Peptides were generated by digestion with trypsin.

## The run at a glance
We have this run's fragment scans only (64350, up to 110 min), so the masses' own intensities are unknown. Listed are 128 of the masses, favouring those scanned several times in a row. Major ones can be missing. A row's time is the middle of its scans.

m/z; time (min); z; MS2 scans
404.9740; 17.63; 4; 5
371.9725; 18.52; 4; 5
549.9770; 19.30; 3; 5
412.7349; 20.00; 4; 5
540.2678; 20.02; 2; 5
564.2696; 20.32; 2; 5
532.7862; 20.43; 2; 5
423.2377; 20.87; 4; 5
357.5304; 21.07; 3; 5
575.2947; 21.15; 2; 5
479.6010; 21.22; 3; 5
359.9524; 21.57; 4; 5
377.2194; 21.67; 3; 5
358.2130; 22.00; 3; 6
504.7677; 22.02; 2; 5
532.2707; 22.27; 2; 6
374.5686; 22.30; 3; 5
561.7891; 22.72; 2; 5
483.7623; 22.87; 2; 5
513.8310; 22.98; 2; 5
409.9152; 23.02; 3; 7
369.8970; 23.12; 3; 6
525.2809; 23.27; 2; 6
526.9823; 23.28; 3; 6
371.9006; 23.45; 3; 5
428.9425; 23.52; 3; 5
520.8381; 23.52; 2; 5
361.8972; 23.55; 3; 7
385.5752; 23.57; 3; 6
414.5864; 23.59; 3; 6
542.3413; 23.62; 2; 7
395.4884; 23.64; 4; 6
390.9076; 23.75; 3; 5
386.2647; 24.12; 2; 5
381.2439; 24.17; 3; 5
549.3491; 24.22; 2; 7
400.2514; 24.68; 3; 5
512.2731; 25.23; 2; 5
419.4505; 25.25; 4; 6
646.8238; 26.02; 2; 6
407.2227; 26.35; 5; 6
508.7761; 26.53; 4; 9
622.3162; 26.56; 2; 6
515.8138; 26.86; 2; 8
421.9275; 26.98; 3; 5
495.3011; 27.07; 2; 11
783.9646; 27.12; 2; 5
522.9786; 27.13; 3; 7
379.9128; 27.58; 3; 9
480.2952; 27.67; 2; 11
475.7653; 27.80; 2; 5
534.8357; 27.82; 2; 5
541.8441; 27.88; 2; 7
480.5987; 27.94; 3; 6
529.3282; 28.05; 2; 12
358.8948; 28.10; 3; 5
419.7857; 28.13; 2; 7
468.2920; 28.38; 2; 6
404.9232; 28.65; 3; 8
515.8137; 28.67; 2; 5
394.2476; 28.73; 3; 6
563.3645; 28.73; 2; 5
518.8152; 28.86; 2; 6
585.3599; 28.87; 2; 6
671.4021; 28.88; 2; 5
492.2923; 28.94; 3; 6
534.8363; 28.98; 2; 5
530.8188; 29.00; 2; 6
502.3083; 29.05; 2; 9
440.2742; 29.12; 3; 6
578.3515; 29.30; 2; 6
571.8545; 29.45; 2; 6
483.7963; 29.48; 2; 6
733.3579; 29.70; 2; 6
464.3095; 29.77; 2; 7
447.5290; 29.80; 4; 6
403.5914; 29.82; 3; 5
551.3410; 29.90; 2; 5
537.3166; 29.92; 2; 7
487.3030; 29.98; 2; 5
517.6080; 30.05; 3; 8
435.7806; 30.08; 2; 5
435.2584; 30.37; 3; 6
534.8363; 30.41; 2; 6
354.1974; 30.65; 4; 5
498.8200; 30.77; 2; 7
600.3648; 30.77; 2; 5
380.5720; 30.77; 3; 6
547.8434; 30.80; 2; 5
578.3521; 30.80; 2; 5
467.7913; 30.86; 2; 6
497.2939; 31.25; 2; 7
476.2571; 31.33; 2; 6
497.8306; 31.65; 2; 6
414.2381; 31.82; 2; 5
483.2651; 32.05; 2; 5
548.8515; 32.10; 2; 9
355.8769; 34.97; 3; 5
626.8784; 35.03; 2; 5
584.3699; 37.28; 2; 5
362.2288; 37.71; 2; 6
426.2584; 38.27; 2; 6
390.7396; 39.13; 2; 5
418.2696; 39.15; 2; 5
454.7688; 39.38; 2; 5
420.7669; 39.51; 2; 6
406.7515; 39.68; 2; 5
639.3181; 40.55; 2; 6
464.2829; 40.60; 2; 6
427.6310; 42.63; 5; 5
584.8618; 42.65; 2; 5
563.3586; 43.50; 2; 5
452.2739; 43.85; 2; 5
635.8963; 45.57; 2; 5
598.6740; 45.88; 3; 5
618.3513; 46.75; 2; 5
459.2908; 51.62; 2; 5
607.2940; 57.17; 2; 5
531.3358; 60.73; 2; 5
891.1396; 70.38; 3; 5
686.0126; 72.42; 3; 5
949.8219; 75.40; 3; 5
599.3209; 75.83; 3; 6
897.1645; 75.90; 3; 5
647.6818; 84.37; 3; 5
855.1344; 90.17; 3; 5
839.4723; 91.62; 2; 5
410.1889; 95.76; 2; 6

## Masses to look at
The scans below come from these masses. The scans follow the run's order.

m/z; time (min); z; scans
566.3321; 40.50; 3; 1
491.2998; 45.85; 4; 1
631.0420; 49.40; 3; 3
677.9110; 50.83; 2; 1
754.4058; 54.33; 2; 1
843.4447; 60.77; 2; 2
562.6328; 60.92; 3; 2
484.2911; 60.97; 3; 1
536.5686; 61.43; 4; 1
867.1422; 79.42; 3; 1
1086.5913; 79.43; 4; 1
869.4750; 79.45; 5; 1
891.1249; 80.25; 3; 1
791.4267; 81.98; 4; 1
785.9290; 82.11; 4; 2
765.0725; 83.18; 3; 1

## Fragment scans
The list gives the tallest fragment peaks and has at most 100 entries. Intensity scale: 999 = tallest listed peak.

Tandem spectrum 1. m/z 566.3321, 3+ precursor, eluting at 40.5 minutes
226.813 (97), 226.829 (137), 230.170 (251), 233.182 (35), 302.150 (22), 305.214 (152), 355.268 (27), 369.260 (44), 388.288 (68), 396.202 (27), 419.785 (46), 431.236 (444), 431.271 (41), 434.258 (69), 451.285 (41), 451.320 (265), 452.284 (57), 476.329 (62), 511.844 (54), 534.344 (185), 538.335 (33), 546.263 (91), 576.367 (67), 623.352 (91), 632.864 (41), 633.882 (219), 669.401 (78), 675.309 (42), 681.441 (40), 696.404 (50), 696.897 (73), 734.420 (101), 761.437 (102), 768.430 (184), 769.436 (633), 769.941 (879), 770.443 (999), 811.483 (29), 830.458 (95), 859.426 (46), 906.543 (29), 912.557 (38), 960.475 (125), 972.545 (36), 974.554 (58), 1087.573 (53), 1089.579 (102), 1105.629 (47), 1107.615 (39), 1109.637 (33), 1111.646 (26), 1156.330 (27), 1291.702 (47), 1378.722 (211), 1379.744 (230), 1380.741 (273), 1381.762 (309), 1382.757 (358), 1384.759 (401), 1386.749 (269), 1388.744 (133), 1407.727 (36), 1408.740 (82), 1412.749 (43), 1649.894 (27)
Candidate: (+304.21)-K(+304.21)TLAEDANAR, probability 90%
Explained peaks: tag ion at 305.214, b1++ at 369.260, b2++ at 419.785, y4 at 431.236, b3++ at 476.329, b4++ at 511.844, y5 at 546.263, b5++ at 576.367, b6++ at 633.882, b7++ at 669.401, y6 at 675.309, y8 at 859.426, y9 at 960.475

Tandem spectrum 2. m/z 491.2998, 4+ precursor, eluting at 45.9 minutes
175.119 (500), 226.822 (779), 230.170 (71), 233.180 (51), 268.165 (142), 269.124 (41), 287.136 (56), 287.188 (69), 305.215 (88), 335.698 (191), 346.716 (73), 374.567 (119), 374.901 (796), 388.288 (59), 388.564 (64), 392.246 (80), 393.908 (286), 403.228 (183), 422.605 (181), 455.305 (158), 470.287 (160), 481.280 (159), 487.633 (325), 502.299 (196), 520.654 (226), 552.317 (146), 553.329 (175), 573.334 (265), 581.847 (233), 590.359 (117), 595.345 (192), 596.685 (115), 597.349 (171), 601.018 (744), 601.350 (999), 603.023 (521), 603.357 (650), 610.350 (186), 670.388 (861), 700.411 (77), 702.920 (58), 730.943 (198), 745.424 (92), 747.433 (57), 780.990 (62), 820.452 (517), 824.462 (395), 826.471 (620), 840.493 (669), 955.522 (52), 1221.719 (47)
Candidate: (+304.21)-RNK(+304.21)DGIPAVVER, probability 99%
Explained peaks: y1 at 175.119, int. GIP at 268.165, y2-NH3 at 287.136, tag ion at 305.215, y6++ at 335.698, b4+++ at 374.901, b5+++ at 393.908, y3 at 403.228, b8+++ at 487.633, y4 at 502.299, b9+++ at 520.654, b4-NH3++ at 553.329, y5 at 573.334, b5-NH3++ at 581.847, b5++ at 590.359, b11+++ at 596.685, y6 at 670.388, b8++ at 730.943, y8 at 840.493, y9 at 955.522

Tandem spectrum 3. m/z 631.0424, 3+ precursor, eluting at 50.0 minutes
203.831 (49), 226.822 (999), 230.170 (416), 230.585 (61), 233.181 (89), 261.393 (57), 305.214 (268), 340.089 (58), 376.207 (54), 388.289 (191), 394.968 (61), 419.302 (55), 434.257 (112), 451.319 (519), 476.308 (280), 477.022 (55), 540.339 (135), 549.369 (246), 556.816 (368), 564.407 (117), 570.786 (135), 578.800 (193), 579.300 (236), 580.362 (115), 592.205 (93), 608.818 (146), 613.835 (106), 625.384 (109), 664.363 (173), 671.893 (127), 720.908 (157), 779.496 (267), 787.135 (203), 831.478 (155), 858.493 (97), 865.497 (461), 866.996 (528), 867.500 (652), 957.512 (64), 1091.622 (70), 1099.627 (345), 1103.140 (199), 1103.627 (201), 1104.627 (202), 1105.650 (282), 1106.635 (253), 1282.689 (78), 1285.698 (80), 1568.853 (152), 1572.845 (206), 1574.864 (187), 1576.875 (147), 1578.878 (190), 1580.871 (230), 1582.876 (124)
Candidate: (+304.21)-EK(+304.21)MN(+0.98)NTLK(+304.21), probability 98%
Explained peaks: tag ion at 305.214, b1 at 434.257, y1 at 451.319, b4++ at 556.816, y2 at 564.407, b5++ at 613.835, b6++ at 664.363, b7++ at 720.908, y4 at 779.496

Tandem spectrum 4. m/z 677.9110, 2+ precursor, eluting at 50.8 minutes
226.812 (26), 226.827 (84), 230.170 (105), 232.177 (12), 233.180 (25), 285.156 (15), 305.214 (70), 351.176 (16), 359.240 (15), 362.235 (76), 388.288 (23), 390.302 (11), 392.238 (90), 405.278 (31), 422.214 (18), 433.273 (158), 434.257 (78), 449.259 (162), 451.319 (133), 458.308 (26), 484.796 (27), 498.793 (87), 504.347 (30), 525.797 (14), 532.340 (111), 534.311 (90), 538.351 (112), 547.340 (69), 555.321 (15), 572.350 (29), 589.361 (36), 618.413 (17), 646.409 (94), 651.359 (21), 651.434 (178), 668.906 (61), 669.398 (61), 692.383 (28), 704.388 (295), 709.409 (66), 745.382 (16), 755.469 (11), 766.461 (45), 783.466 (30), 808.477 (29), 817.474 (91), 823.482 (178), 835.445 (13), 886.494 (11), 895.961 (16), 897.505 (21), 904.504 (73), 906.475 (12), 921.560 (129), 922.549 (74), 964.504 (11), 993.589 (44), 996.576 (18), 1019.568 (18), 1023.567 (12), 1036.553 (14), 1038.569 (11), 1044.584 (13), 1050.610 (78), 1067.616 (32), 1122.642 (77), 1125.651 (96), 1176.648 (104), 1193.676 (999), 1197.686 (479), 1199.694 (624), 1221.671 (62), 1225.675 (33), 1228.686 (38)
Candidate: (+304.21)-GAVGDLSK(+304.21), probability 99%
Explained peaks: tag ion at 305.214, b1 at 362.235, a2 at 405.278, b2 at 433.273, y1 at 451.319, a3 at 504.347, b3 at 532.340, y2 at 538.351, b4 at 589.361, y3 at 651.434, precursor-H2O++ at 668.906, precursor-NH3++ at 669.398, b5 at 704.388, y4 at 766.461, b6 at 817.474, y5 at 823.482, b7-H2O at 886.494, b7 at 904.504, y6 at 922.549, y7 at 993.589

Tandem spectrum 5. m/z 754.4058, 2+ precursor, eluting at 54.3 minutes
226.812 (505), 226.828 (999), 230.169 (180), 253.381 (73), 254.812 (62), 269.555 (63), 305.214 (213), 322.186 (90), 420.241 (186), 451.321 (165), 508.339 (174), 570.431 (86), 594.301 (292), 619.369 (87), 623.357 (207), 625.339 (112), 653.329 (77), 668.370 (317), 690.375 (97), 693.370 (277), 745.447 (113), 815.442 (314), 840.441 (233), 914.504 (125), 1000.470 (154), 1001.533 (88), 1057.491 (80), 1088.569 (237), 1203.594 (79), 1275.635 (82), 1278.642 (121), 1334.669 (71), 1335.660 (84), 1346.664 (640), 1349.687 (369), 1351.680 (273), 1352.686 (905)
Candidate: (+304.21)-DSSVFC(+57.02)GK(+304.21), probability 99%
Explained peaks: tag ion at 305.214, b1 at 420.241, y1 at 451.321, y2 at 508.339, b3 at 594.301, y3 at 668.370, b4 at 693.370, y4 at 815.442, b5 at 840.441, y5 at 914.504, b6 at 1000.470, y6 at 1001.533, b7 at 1057.491, y7 at 1088.569

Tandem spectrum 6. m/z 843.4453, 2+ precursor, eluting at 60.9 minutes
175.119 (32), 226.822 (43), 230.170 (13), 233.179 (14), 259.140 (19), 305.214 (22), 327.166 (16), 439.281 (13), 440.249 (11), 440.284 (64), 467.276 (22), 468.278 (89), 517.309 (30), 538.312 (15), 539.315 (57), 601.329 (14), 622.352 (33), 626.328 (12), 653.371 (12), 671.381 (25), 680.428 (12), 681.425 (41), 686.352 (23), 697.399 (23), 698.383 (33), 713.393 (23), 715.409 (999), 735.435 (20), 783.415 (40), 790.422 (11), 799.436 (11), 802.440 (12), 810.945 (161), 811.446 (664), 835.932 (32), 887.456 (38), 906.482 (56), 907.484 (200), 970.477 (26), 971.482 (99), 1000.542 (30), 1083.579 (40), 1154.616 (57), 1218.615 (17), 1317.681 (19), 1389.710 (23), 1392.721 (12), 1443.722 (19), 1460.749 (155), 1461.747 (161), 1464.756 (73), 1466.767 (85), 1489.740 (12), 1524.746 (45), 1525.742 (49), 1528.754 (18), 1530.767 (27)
Candidate: (+304.21)-YAM(+15.99)IGDPTGALTR, probability 99%
Explained peaks: y1 at 175.119, y2-NH3 at 259.140, tag ion at 305.214, int. PTGA at 327.166, int. PTGAL at 440.249, a1 at 440.284, b1 at 468.278, y5 at 517.309, b2 at 539.315, y6-NH3 at 601.329, b3-CH4SO at 622.352, b3 at 686.352, y7-H2O at 697.399, y7-NH3 at 698.383, y7 at 715.409, b4-CH4SO at 735.435, b4 at 799.436, precursor-CH4SO++ at 811.446, y9 at 887.456, b6-CH4SO at 907.484, b6 at 971.482, y10 at 1000.542, y11-CH4SO at 1083.579, y12-CH4SO at 1154.616, y12 at 1218.615, b11-H2O at 1392.721

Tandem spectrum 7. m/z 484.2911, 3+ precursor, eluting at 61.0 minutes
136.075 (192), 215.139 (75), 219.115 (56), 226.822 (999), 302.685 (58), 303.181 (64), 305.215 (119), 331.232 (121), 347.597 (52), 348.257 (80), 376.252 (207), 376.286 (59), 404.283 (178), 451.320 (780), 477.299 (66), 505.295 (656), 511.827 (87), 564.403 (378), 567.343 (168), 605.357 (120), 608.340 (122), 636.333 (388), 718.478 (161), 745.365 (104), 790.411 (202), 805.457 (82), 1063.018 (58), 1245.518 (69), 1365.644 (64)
Candidate: (+304.21)-AEMPGPLK(+304.21), probability 99%
Explained peaks: tag ion at 305.215, y3++ at 331.232, a1 at 348.257, b1 at 376.252, y1 at 451.320, a2 at 477.299, b2 at 505.295, y2 at 564.403, a3 at 608.340, b3 at 636.333, y4 at 718.478, b5 at 790.411

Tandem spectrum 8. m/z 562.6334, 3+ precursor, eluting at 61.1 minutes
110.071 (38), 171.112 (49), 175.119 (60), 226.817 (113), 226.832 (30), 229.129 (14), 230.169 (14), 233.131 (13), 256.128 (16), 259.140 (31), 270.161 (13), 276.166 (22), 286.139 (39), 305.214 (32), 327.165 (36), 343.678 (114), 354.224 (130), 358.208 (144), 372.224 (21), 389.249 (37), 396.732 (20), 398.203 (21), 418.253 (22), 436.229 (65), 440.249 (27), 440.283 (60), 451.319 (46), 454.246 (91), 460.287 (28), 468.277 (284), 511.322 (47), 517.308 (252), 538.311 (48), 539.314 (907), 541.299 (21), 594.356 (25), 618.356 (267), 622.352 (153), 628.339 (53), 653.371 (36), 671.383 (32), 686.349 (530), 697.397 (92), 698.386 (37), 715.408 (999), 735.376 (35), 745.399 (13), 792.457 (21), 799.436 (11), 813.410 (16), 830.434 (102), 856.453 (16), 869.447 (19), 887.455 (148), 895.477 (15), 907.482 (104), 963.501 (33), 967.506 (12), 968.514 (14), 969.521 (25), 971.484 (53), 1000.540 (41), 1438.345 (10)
Same neutral mass as scan 6, in a different charge state and at about the same time. The peaks in common include that scan's b3, b4, b6, y1, y5, y7, y9 and y10.
Candidate: (+304.21)-YAM(+15.99)IGDPTGALTR, probability 99%
Explained peaks: int. IG at 171.112, y1 at 175.119, int. PTG at 256.128, y2-NH3 at 259.140, y2 at 276.166, int. IGD at 286.139, tag ion at 305.214, int. PTGA at 327.165, y7++ at 358.208, y3-NH3 at 372.224, y3 at 389.249, int. PTGAL at 440.249, a1 at 440.283, y4 at 460.287, b1 at 468.277, a2 at 511.322, y5 at 517.308, b2 at 539.314, precursor-CH4SO+++ at 541.299, y6 at 618.356, b3-CH4SO at 622.352, b3 at 686.349, y7-H2O at 697.397, y7-NH3 at 698.386, y7 at 715.408, b5-CH4SO at 792.457, b4 at 799.436, y8-NH3 at 813.410, y8 at 830.434, b5 at 856.453, y9-H2O at 869.447, y9 at 887.455, b6-CH4SO at 907.482, b6 at 971.484, y10 at 1000.540

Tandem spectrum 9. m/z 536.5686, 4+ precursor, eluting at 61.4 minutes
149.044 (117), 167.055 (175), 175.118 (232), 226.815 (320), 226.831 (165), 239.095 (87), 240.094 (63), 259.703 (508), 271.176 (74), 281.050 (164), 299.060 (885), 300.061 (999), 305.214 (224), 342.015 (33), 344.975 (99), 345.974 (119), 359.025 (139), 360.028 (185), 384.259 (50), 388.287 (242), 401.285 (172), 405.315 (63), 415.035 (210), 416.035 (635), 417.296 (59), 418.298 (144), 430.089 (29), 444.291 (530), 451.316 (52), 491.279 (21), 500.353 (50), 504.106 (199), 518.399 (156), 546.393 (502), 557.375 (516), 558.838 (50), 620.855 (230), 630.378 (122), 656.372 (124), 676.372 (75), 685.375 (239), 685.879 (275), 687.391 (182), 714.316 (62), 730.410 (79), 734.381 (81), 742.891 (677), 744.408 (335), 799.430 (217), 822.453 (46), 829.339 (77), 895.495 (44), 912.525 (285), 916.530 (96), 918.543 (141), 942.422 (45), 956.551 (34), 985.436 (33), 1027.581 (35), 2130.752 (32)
Candidate: K(+304.21)LLDEGRAGENVGVLLR, probability 99%
Explained peaks: y1 at 175.118, y2-NH3 at 271.176, tag ion at 305.214, y3-NH3 at 384.259, y3 at 401.285, a1 at 405.315, y4 at 500.353, a2 at 518.399, b2 at 546.393, y5 at 557.375, b7++ at 558.838, y12++ at 620.855, y13-H2O++ at 676.372, y13++ at 685.375, y13++ isotope at 685.879, b10++ at 687.391, y14-NH3++ at 734.381, y14++ at 742.891, b11++ at 744.408, y15++ at 799.430, b13++ at 822.453, y9 at 956.551, y10 at 1027.581

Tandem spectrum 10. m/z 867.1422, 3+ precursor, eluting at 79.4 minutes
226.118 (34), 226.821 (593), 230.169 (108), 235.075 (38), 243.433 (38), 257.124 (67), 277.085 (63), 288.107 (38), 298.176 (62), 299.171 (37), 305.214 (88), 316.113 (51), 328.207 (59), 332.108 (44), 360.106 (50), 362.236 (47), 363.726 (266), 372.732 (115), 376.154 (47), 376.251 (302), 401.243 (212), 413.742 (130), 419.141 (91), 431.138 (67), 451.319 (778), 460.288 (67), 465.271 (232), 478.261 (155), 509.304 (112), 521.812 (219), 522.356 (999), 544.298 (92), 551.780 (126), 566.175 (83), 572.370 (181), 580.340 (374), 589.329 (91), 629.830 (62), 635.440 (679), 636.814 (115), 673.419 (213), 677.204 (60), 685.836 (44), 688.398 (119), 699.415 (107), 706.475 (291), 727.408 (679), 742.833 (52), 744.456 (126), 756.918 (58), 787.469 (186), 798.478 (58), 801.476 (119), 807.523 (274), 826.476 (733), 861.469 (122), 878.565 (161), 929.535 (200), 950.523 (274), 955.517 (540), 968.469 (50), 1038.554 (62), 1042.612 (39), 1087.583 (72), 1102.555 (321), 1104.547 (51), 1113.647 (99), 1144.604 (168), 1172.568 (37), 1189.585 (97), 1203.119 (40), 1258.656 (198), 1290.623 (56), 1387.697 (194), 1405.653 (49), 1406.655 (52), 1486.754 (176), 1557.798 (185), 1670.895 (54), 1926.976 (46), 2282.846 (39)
Candidate: (+304.21)-APVTAGQLAVENGHYVVETLAR, probability 99%
Explained peaks: int. AGQ at 257.124, int. PVT at 298.176, int. GQL at 299.171, tag ion at 305.214, b1 at 376.251, y4 at 460.288, y9++ at 544.298, b3 at 572.370, y5 at 589.329, y11++ at 629.830, b4 at 673.419, y12-NH3++ at 685.836, y6 at 688.398, b5 at 744.456, y7 at 787.469, b6 at 801.476, precursor-NH3+++ at 861.469, b7 at 929.535, y8 at 950.523, b8 at 1042.612, y9 at 1087.583, b9 at 1113.647, y10 at 1144.604, y11 at 1258.656, y12 at 1387.697, y13 at 1486.754, y14 at 1557.798, y15 at 1670.895, y18 at 1926.976
Probable second peptide in the scan: (+304.21)-GFAFVEM(+15.99)STDDEAATAIAK(+304.21), 3+, precursor 866.78. Ions: y1 at 451.319, b2 at 509.304, y2 at 522.356, b3 at 580.340, y3 at 635.440, y4 at 706.475, b4 at 727.408, y5 at 807.523, b5 at 826.476, y6 at 878.565, b6 at 955.517, b7 at 1102.555, b8 at 1189.585, b10 at 1405.653

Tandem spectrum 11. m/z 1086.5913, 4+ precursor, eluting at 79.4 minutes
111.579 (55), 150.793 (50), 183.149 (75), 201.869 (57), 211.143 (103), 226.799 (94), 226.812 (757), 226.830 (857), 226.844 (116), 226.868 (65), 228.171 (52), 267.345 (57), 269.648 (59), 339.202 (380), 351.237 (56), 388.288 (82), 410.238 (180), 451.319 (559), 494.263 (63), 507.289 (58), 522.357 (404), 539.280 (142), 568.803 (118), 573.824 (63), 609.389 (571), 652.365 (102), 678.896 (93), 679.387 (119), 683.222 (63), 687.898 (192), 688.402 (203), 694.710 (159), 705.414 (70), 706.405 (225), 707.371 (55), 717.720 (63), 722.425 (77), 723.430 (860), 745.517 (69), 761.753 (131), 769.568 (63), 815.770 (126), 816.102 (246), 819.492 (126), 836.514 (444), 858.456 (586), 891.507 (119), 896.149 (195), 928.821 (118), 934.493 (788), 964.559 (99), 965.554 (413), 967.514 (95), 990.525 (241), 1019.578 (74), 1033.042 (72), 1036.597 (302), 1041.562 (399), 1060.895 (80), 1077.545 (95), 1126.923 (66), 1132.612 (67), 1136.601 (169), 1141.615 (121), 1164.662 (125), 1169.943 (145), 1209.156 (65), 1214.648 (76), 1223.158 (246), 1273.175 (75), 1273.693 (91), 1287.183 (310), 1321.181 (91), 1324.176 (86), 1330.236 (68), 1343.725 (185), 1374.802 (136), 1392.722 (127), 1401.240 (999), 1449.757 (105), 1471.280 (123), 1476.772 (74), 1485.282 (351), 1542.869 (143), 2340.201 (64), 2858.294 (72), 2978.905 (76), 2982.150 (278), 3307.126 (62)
Candidate: (+304.21)-RNFIEGDK(+304.21)VNQGDSLYQIDPAPLQAELNSAK(+304.21), probability 99%
Explained peaks: int. PL-CO at 183.149, int. PL at 211.143, int. PLQ at 339.202, int. APLQ at 410.238, y1 at 451.319, int. PAPLQ at 507.289, y2 at 522.357, int. PLQAE at 539.280, b7++ at 568.803, y8-H2O++ at 573.824, y3 at 609.389, int. PLQAEL at 652.365, y10-H2O++ at 678.896, y10-NH3++ at 679.387, y10++ at 687.898, y10++ isotope at 688.402, b13+++ at 694.710, y4-NH3 at 706.405, b3 at 722.425, y4 at 723.430, b16+++ at 815.770, b16+++ isotope at 816.102, y5-NH3 at 819.492, y5 at 836.514, b17+++ at 858.456, b10++ at 891.507, b18+++ at 896.149, b19+++ at 934.493, b5 at 964.559, y6 at 965.554, b21+++ at 990.525, y7-NH3 at 1019.578, b13-NH3++ at 1033.042, y7 at 1036.597, b13++ at 1041.562, b25+++ at 1126.923, b15-H2O++ at 1132.612, b7 at 1136.601, b15++ at 1141.615, y8 at 1164.662, b26+++ at 1169.943, b16-NH3++ at 1214.648, b16++ at 1223.158, b17++ at 1287.183, b18++ at 1343.725, y10 at 1374.802, b19-NH3++ at 1392.722, b19++ at 1401.240, b20++ at 1449.757, b21-NH3++ at 1476.772, b21++ at 1485.282, y12 at 1542.869

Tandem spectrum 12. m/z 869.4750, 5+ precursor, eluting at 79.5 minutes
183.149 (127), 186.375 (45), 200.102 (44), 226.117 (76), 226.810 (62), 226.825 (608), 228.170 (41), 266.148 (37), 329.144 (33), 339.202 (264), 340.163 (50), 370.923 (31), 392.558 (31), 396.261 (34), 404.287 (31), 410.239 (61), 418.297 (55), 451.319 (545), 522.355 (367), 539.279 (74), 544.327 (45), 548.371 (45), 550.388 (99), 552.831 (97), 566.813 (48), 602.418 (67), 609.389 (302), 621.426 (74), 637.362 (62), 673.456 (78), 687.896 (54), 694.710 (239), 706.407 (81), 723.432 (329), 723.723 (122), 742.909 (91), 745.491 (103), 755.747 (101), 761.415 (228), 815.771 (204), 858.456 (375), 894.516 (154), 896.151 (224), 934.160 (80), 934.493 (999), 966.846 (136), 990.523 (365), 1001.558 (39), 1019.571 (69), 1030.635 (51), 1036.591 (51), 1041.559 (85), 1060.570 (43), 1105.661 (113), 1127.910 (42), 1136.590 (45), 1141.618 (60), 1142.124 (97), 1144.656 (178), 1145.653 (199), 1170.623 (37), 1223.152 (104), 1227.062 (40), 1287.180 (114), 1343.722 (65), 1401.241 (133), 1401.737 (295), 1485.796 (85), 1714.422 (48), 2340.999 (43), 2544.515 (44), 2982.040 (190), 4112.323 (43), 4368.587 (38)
Same neutral mass as scan 11, at another charge and at about the same time. Shared peaks include that scan's b19+++, b21+++, y1, y2, y3, y4, y7 and y10++.
Candidate: (+304.21)-RNFIEGDK(+304.21)VNQGDSLYQIDPAPLQAELNSAK(+304.21), probability 99%
Explained peaks: int. QA at 200.102, int. PAP at 266.148, int. QAE at 329.144, int. PLQ at 339.202, int. APLQ at 410.239, y1 at 451.319, y2 at 522.355, int. PLQAE at 539.279, y3 at 609.389, b11+++ at 637.362, y10++ at 687.896, b13+++ at 694.710, y4-NH3 at 706.407, y4 at 723.432, b14+++ at 723.723, b15+++ at 761.415, b16+++ at 815.771, b17+++ at 858.456, b18+++ at 896.151, b19+++ at 934.493, b20+++ at 966.846, b21+++ at 990.523, y7-NH3 at 1019.571, y7 at 1036.591, b13++ at 1041.559, b23+++ at 1060.570, b7 at 1136.590, b15++ at 1141.618, b15++ isotope at 1142.124, b16++ at 1223.152, b17++ at 1287.180, b18++ at 1343.722, b19++ at 1401.241, b19++ isotope at 1401.737

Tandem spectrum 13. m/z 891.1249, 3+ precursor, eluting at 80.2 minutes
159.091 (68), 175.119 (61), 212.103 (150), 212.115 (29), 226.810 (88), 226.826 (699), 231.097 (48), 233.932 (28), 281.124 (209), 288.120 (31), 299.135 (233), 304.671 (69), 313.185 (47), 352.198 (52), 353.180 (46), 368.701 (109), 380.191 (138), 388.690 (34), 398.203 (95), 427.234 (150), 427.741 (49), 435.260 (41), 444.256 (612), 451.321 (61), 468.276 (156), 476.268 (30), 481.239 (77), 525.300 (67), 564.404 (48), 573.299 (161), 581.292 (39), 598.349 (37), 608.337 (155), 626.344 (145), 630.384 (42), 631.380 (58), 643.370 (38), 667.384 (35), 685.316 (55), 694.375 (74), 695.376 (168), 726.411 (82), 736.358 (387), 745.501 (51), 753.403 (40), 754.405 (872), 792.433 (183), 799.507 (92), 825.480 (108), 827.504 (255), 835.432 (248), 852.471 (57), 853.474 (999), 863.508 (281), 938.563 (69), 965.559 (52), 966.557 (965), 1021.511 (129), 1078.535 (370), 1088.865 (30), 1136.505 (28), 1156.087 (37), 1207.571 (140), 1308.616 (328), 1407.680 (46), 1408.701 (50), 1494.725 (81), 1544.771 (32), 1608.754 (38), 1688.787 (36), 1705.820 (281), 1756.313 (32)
Candidate: (+304.21)-YGTQVIPNSVTEGWVYEPATR, probability 99%
Explained peaks: imm W at 159.091, y1 at 175.119, int. PN at 212.103, int. TE at 231.097, int. PNS-H2O at 281.124, int. TEG at 288.120, int. PNS at 299.135, int. PNSV at 398.203, y4-NH3 at 427.234, y4 at 444.256, b1 at 468.276, b2 at 525.300, y5 at 573.299, a3 at 598.349, b3-H2O at 608.337, b3 at 626.344, a4 at 726.411, y6 at 736.358, b4 at 754.405, a5 at 825.480, y7 at 835.432, b5 at 853.474, a6 at 938.563, b6 at 966.557, y8 at 1021.511, y9 at 1078.535, y10 at 1207.571, y11 at 1308.616, y12 at 1407.680, y13 at 1494.725, y14 at 1608.754, y15-NH3 at 1688.787, y15 at 1705.820

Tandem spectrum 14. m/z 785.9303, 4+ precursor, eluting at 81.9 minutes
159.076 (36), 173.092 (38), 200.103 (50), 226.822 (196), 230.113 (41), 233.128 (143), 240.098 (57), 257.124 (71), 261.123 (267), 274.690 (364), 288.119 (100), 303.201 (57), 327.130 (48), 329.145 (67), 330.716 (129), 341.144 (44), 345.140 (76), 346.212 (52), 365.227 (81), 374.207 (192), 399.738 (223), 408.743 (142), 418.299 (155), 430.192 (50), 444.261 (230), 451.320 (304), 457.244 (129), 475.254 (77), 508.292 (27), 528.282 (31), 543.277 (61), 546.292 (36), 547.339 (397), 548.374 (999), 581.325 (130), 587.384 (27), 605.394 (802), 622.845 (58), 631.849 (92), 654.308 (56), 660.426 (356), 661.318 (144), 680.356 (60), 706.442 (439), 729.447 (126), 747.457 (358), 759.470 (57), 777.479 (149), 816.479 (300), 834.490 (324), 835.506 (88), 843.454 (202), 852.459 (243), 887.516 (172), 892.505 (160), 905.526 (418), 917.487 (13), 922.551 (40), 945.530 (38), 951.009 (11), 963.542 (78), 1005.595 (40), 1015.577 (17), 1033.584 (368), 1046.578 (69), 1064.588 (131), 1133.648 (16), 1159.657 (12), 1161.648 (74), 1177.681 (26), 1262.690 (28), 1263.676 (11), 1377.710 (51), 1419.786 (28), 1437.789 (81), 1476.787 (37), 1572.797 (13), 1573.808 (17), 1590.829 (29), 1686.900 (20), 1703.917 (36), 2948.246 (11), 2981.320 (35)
Candidate: (+304.21)-IELSSAQQTDVNLPYITADATGPK(+304.21), probability 99%
Explained peaks: int. SA at 159.076, int. TA at 173.092, int. AQ at 200.103, int. QT at 230.113, int. PY-CO at 233.128, int. QQ at 257.124, int. PY at 261.123, y2++ at 274.690, int. TAD at 288.119, y3++ at 303.201, int. QTD-H2O at 327.130, int. DVN at 329.145, int. QTD at 345.140, int. LPY at 374.207, b1 at 418.299, int. TDVN at 430.192, y1 at 451.320, int. PYIT at 475.254, int. PYITA at 546.292, b2 at 547.339, y2 at 548.374, y3-H2O at 587.384, y3 at 605.394, b3 at 660.426, int. PYITAD at 661.318, y4 at 706.442, b4-H2O at 729.447, b4 at 747.457, y5-H2O at 759.470, y5 at 777.479, b5-H2O at 816.479, b5 at 834.490, b6-H2O at 887.516, y6 at 892.505, b6 at 905.526, y7-H2O at 945.530, y7 at 963.542, a7 at 1005.595, b7-H2O at 1015.577, b7 at 1033.584, y8-H2O at 1046.578, y8 at 1064.588, a8 at 1133.648, y9-H2O at 1159.657, b8 at 1161.648, y9 at 1177.681, b9 at 1262.690, b10 at 1377.710, y11-H2O at 1419.786, y11 at 1437.789, b11 at 1476.787, b12-NH3 at 1573.808, b12 at 1590.829, b13-NH3 at 1686.900, b13 at 1703.917

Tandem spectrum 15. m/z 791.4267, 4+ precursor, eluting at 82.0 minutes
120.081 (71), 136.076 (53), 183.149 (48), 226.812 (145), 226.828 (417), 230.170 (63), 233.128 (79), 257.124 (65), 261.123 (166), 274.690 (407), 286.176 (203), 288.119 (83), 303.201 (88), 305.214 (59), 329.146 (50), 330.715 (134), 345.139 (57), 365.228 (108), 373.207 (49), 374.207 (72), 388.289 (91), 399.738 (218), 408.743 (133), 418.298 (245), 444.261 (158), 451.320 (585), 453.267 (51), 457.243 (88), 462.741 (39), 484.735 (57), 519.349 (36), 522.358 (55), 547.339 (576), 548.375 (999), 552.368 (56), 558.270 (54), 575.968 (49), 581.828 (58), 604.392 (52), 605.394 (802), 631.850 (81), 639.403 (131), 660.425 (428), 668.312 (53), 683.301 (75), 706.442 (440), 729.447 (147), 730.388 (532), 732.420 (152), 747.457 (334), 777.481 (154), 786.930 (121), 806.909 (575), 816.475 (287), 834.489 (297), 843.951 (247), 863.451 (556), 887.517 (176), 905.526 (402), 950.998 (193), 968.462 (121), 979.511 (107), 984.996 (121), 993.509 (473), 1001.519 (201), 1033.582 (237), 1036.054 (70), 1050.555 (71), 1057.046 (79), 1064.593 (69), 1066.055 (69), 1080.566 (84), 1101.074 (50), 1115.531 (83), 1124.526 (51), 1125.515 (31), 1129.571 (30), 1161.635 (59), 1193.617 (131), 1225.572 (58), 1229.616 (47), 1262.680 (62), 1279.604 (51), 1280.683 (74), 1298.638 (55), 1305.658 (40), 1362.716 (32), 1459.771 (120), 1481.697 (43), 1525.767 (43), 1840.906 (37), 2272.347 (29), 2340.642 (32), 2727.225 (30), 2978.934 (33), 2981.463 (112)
Relative to scan 14, this peptide measures about 21.99 Da heavier. Shared peaks include scan 14's b9, y1, y2, y2++, y3, y3++, y4 and y5. Shifted by that mass: scan 14's y11 to 1459.771.
Candidate: (+304.21)-IELSSAQQTDVNLPYITADATGPK(+304.21) with a sodium ion in place of a proton (+21.982 Da) (unlocalised), probability 90%
Explained peaks: imm Y at 136.076, int. PY-CO at 233.128, int. QQ at 257.124, int. PY at 261.123, y2++ at 274.690, int. ITA at 286.176, y3++ at 303.201, tag ion at 305.214, int. DVN at 329.146, int. QTD at 345.139, int. LPY at 374.207, b1 at 418.298, y1 at 451.320, a2 at 519.349, b2 at 547.339, y2 at 548.375, y3 at 605.394, b3 at 660.425, int. PYITAD(+21.98) at 683.301, y4 at 706.442, b4-H2O at 729.447, y11++ at 730.388, b4 at 747.457, y5 at 777.481, y12++ at 786.930, b5-H2O at 816.475, b5 at 834.489, y13++ at 843.951, b6-H2O at 887.517, b6 at 905.526, y15++ at 950.998, y16++ at 1001.519, b7 at 1033.582, y17-NH3++ at 1057.046, y18++ at 1129.571, b8 at 1161.635, b9 at 1262.680, y10 at 1362.716, y11 at 1459.771

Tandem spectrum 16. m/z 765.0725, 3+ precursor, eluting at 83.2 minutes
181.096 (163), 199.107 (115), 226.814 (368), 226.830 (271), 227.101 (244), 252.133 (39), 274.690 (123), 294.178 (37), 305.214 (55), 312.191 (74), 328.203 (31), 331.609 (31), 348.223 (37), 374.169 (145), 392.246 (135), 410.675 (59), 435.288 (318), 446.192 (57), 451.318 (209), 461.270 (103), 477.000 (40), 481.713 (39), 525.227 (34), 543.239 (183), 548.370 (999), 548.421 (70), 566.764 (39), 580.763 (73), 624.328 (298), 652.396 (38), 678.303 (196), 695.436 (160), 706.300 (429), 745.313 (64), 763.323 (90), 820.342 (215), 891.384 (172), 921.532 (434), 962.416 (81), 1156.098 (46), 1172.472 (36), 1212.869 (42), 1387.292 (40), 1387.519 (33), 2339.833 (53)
Candidate: unknown

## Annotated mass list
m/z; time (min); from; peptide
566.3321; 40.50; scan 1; (+304.21)-K(+304.21)TLAEDANAR
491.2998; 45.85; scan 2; (+304.21)-RNK(+304.21)DGIPAVVER
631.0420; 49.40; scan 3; (+304.21)-EK(+304.21)MN(+0.98)NTLK(+304.21)
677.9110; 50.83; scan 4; (+304.21)-GAVGDLSK(+304.21)
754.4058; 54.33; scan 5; (+304.21)-DSSVFC(+57.02)GK(+304.21)
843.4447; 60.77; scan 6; (+304.21)-YAM(+15.99)IGDPTGALTR
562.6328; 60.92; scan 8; (+304.21)-YAM(+15.99)IGDPTGALTR
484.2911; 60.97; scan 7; (+304.21)-AEMPGPLK(+304.21)
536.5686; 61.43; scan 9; K(+304.21)LLDEGRAGENVGVLLR
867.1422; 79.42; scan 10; (+304.21)-APVTAGQLAVENGHYVVETLAR
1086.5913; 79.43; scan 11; (+304.21)-RNFIEGDK(+304.21)VNQGDSLYQIDPAPLQAELNSAK(+304.21)
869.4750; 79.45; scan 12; (+304.21)-RNFIEGDK(+304.21)VNQGDSLYQIDPAPLQAELNSAK(+304.21)
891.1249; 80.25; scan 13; (+304.21)-YGTQVIPNSVTEGWVYEPATR
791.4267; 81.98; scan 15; (+304.21)-IELSSAQQTDVNLPYITADATGPK(+304.21) plus a sodium ion in place of a proton (+21.982 Da), site not determined
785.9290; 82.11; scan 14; (+304.21)-IELSSAQQTDVNLPYITADATGPK(+304.21)
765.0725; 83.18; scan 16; unlabelled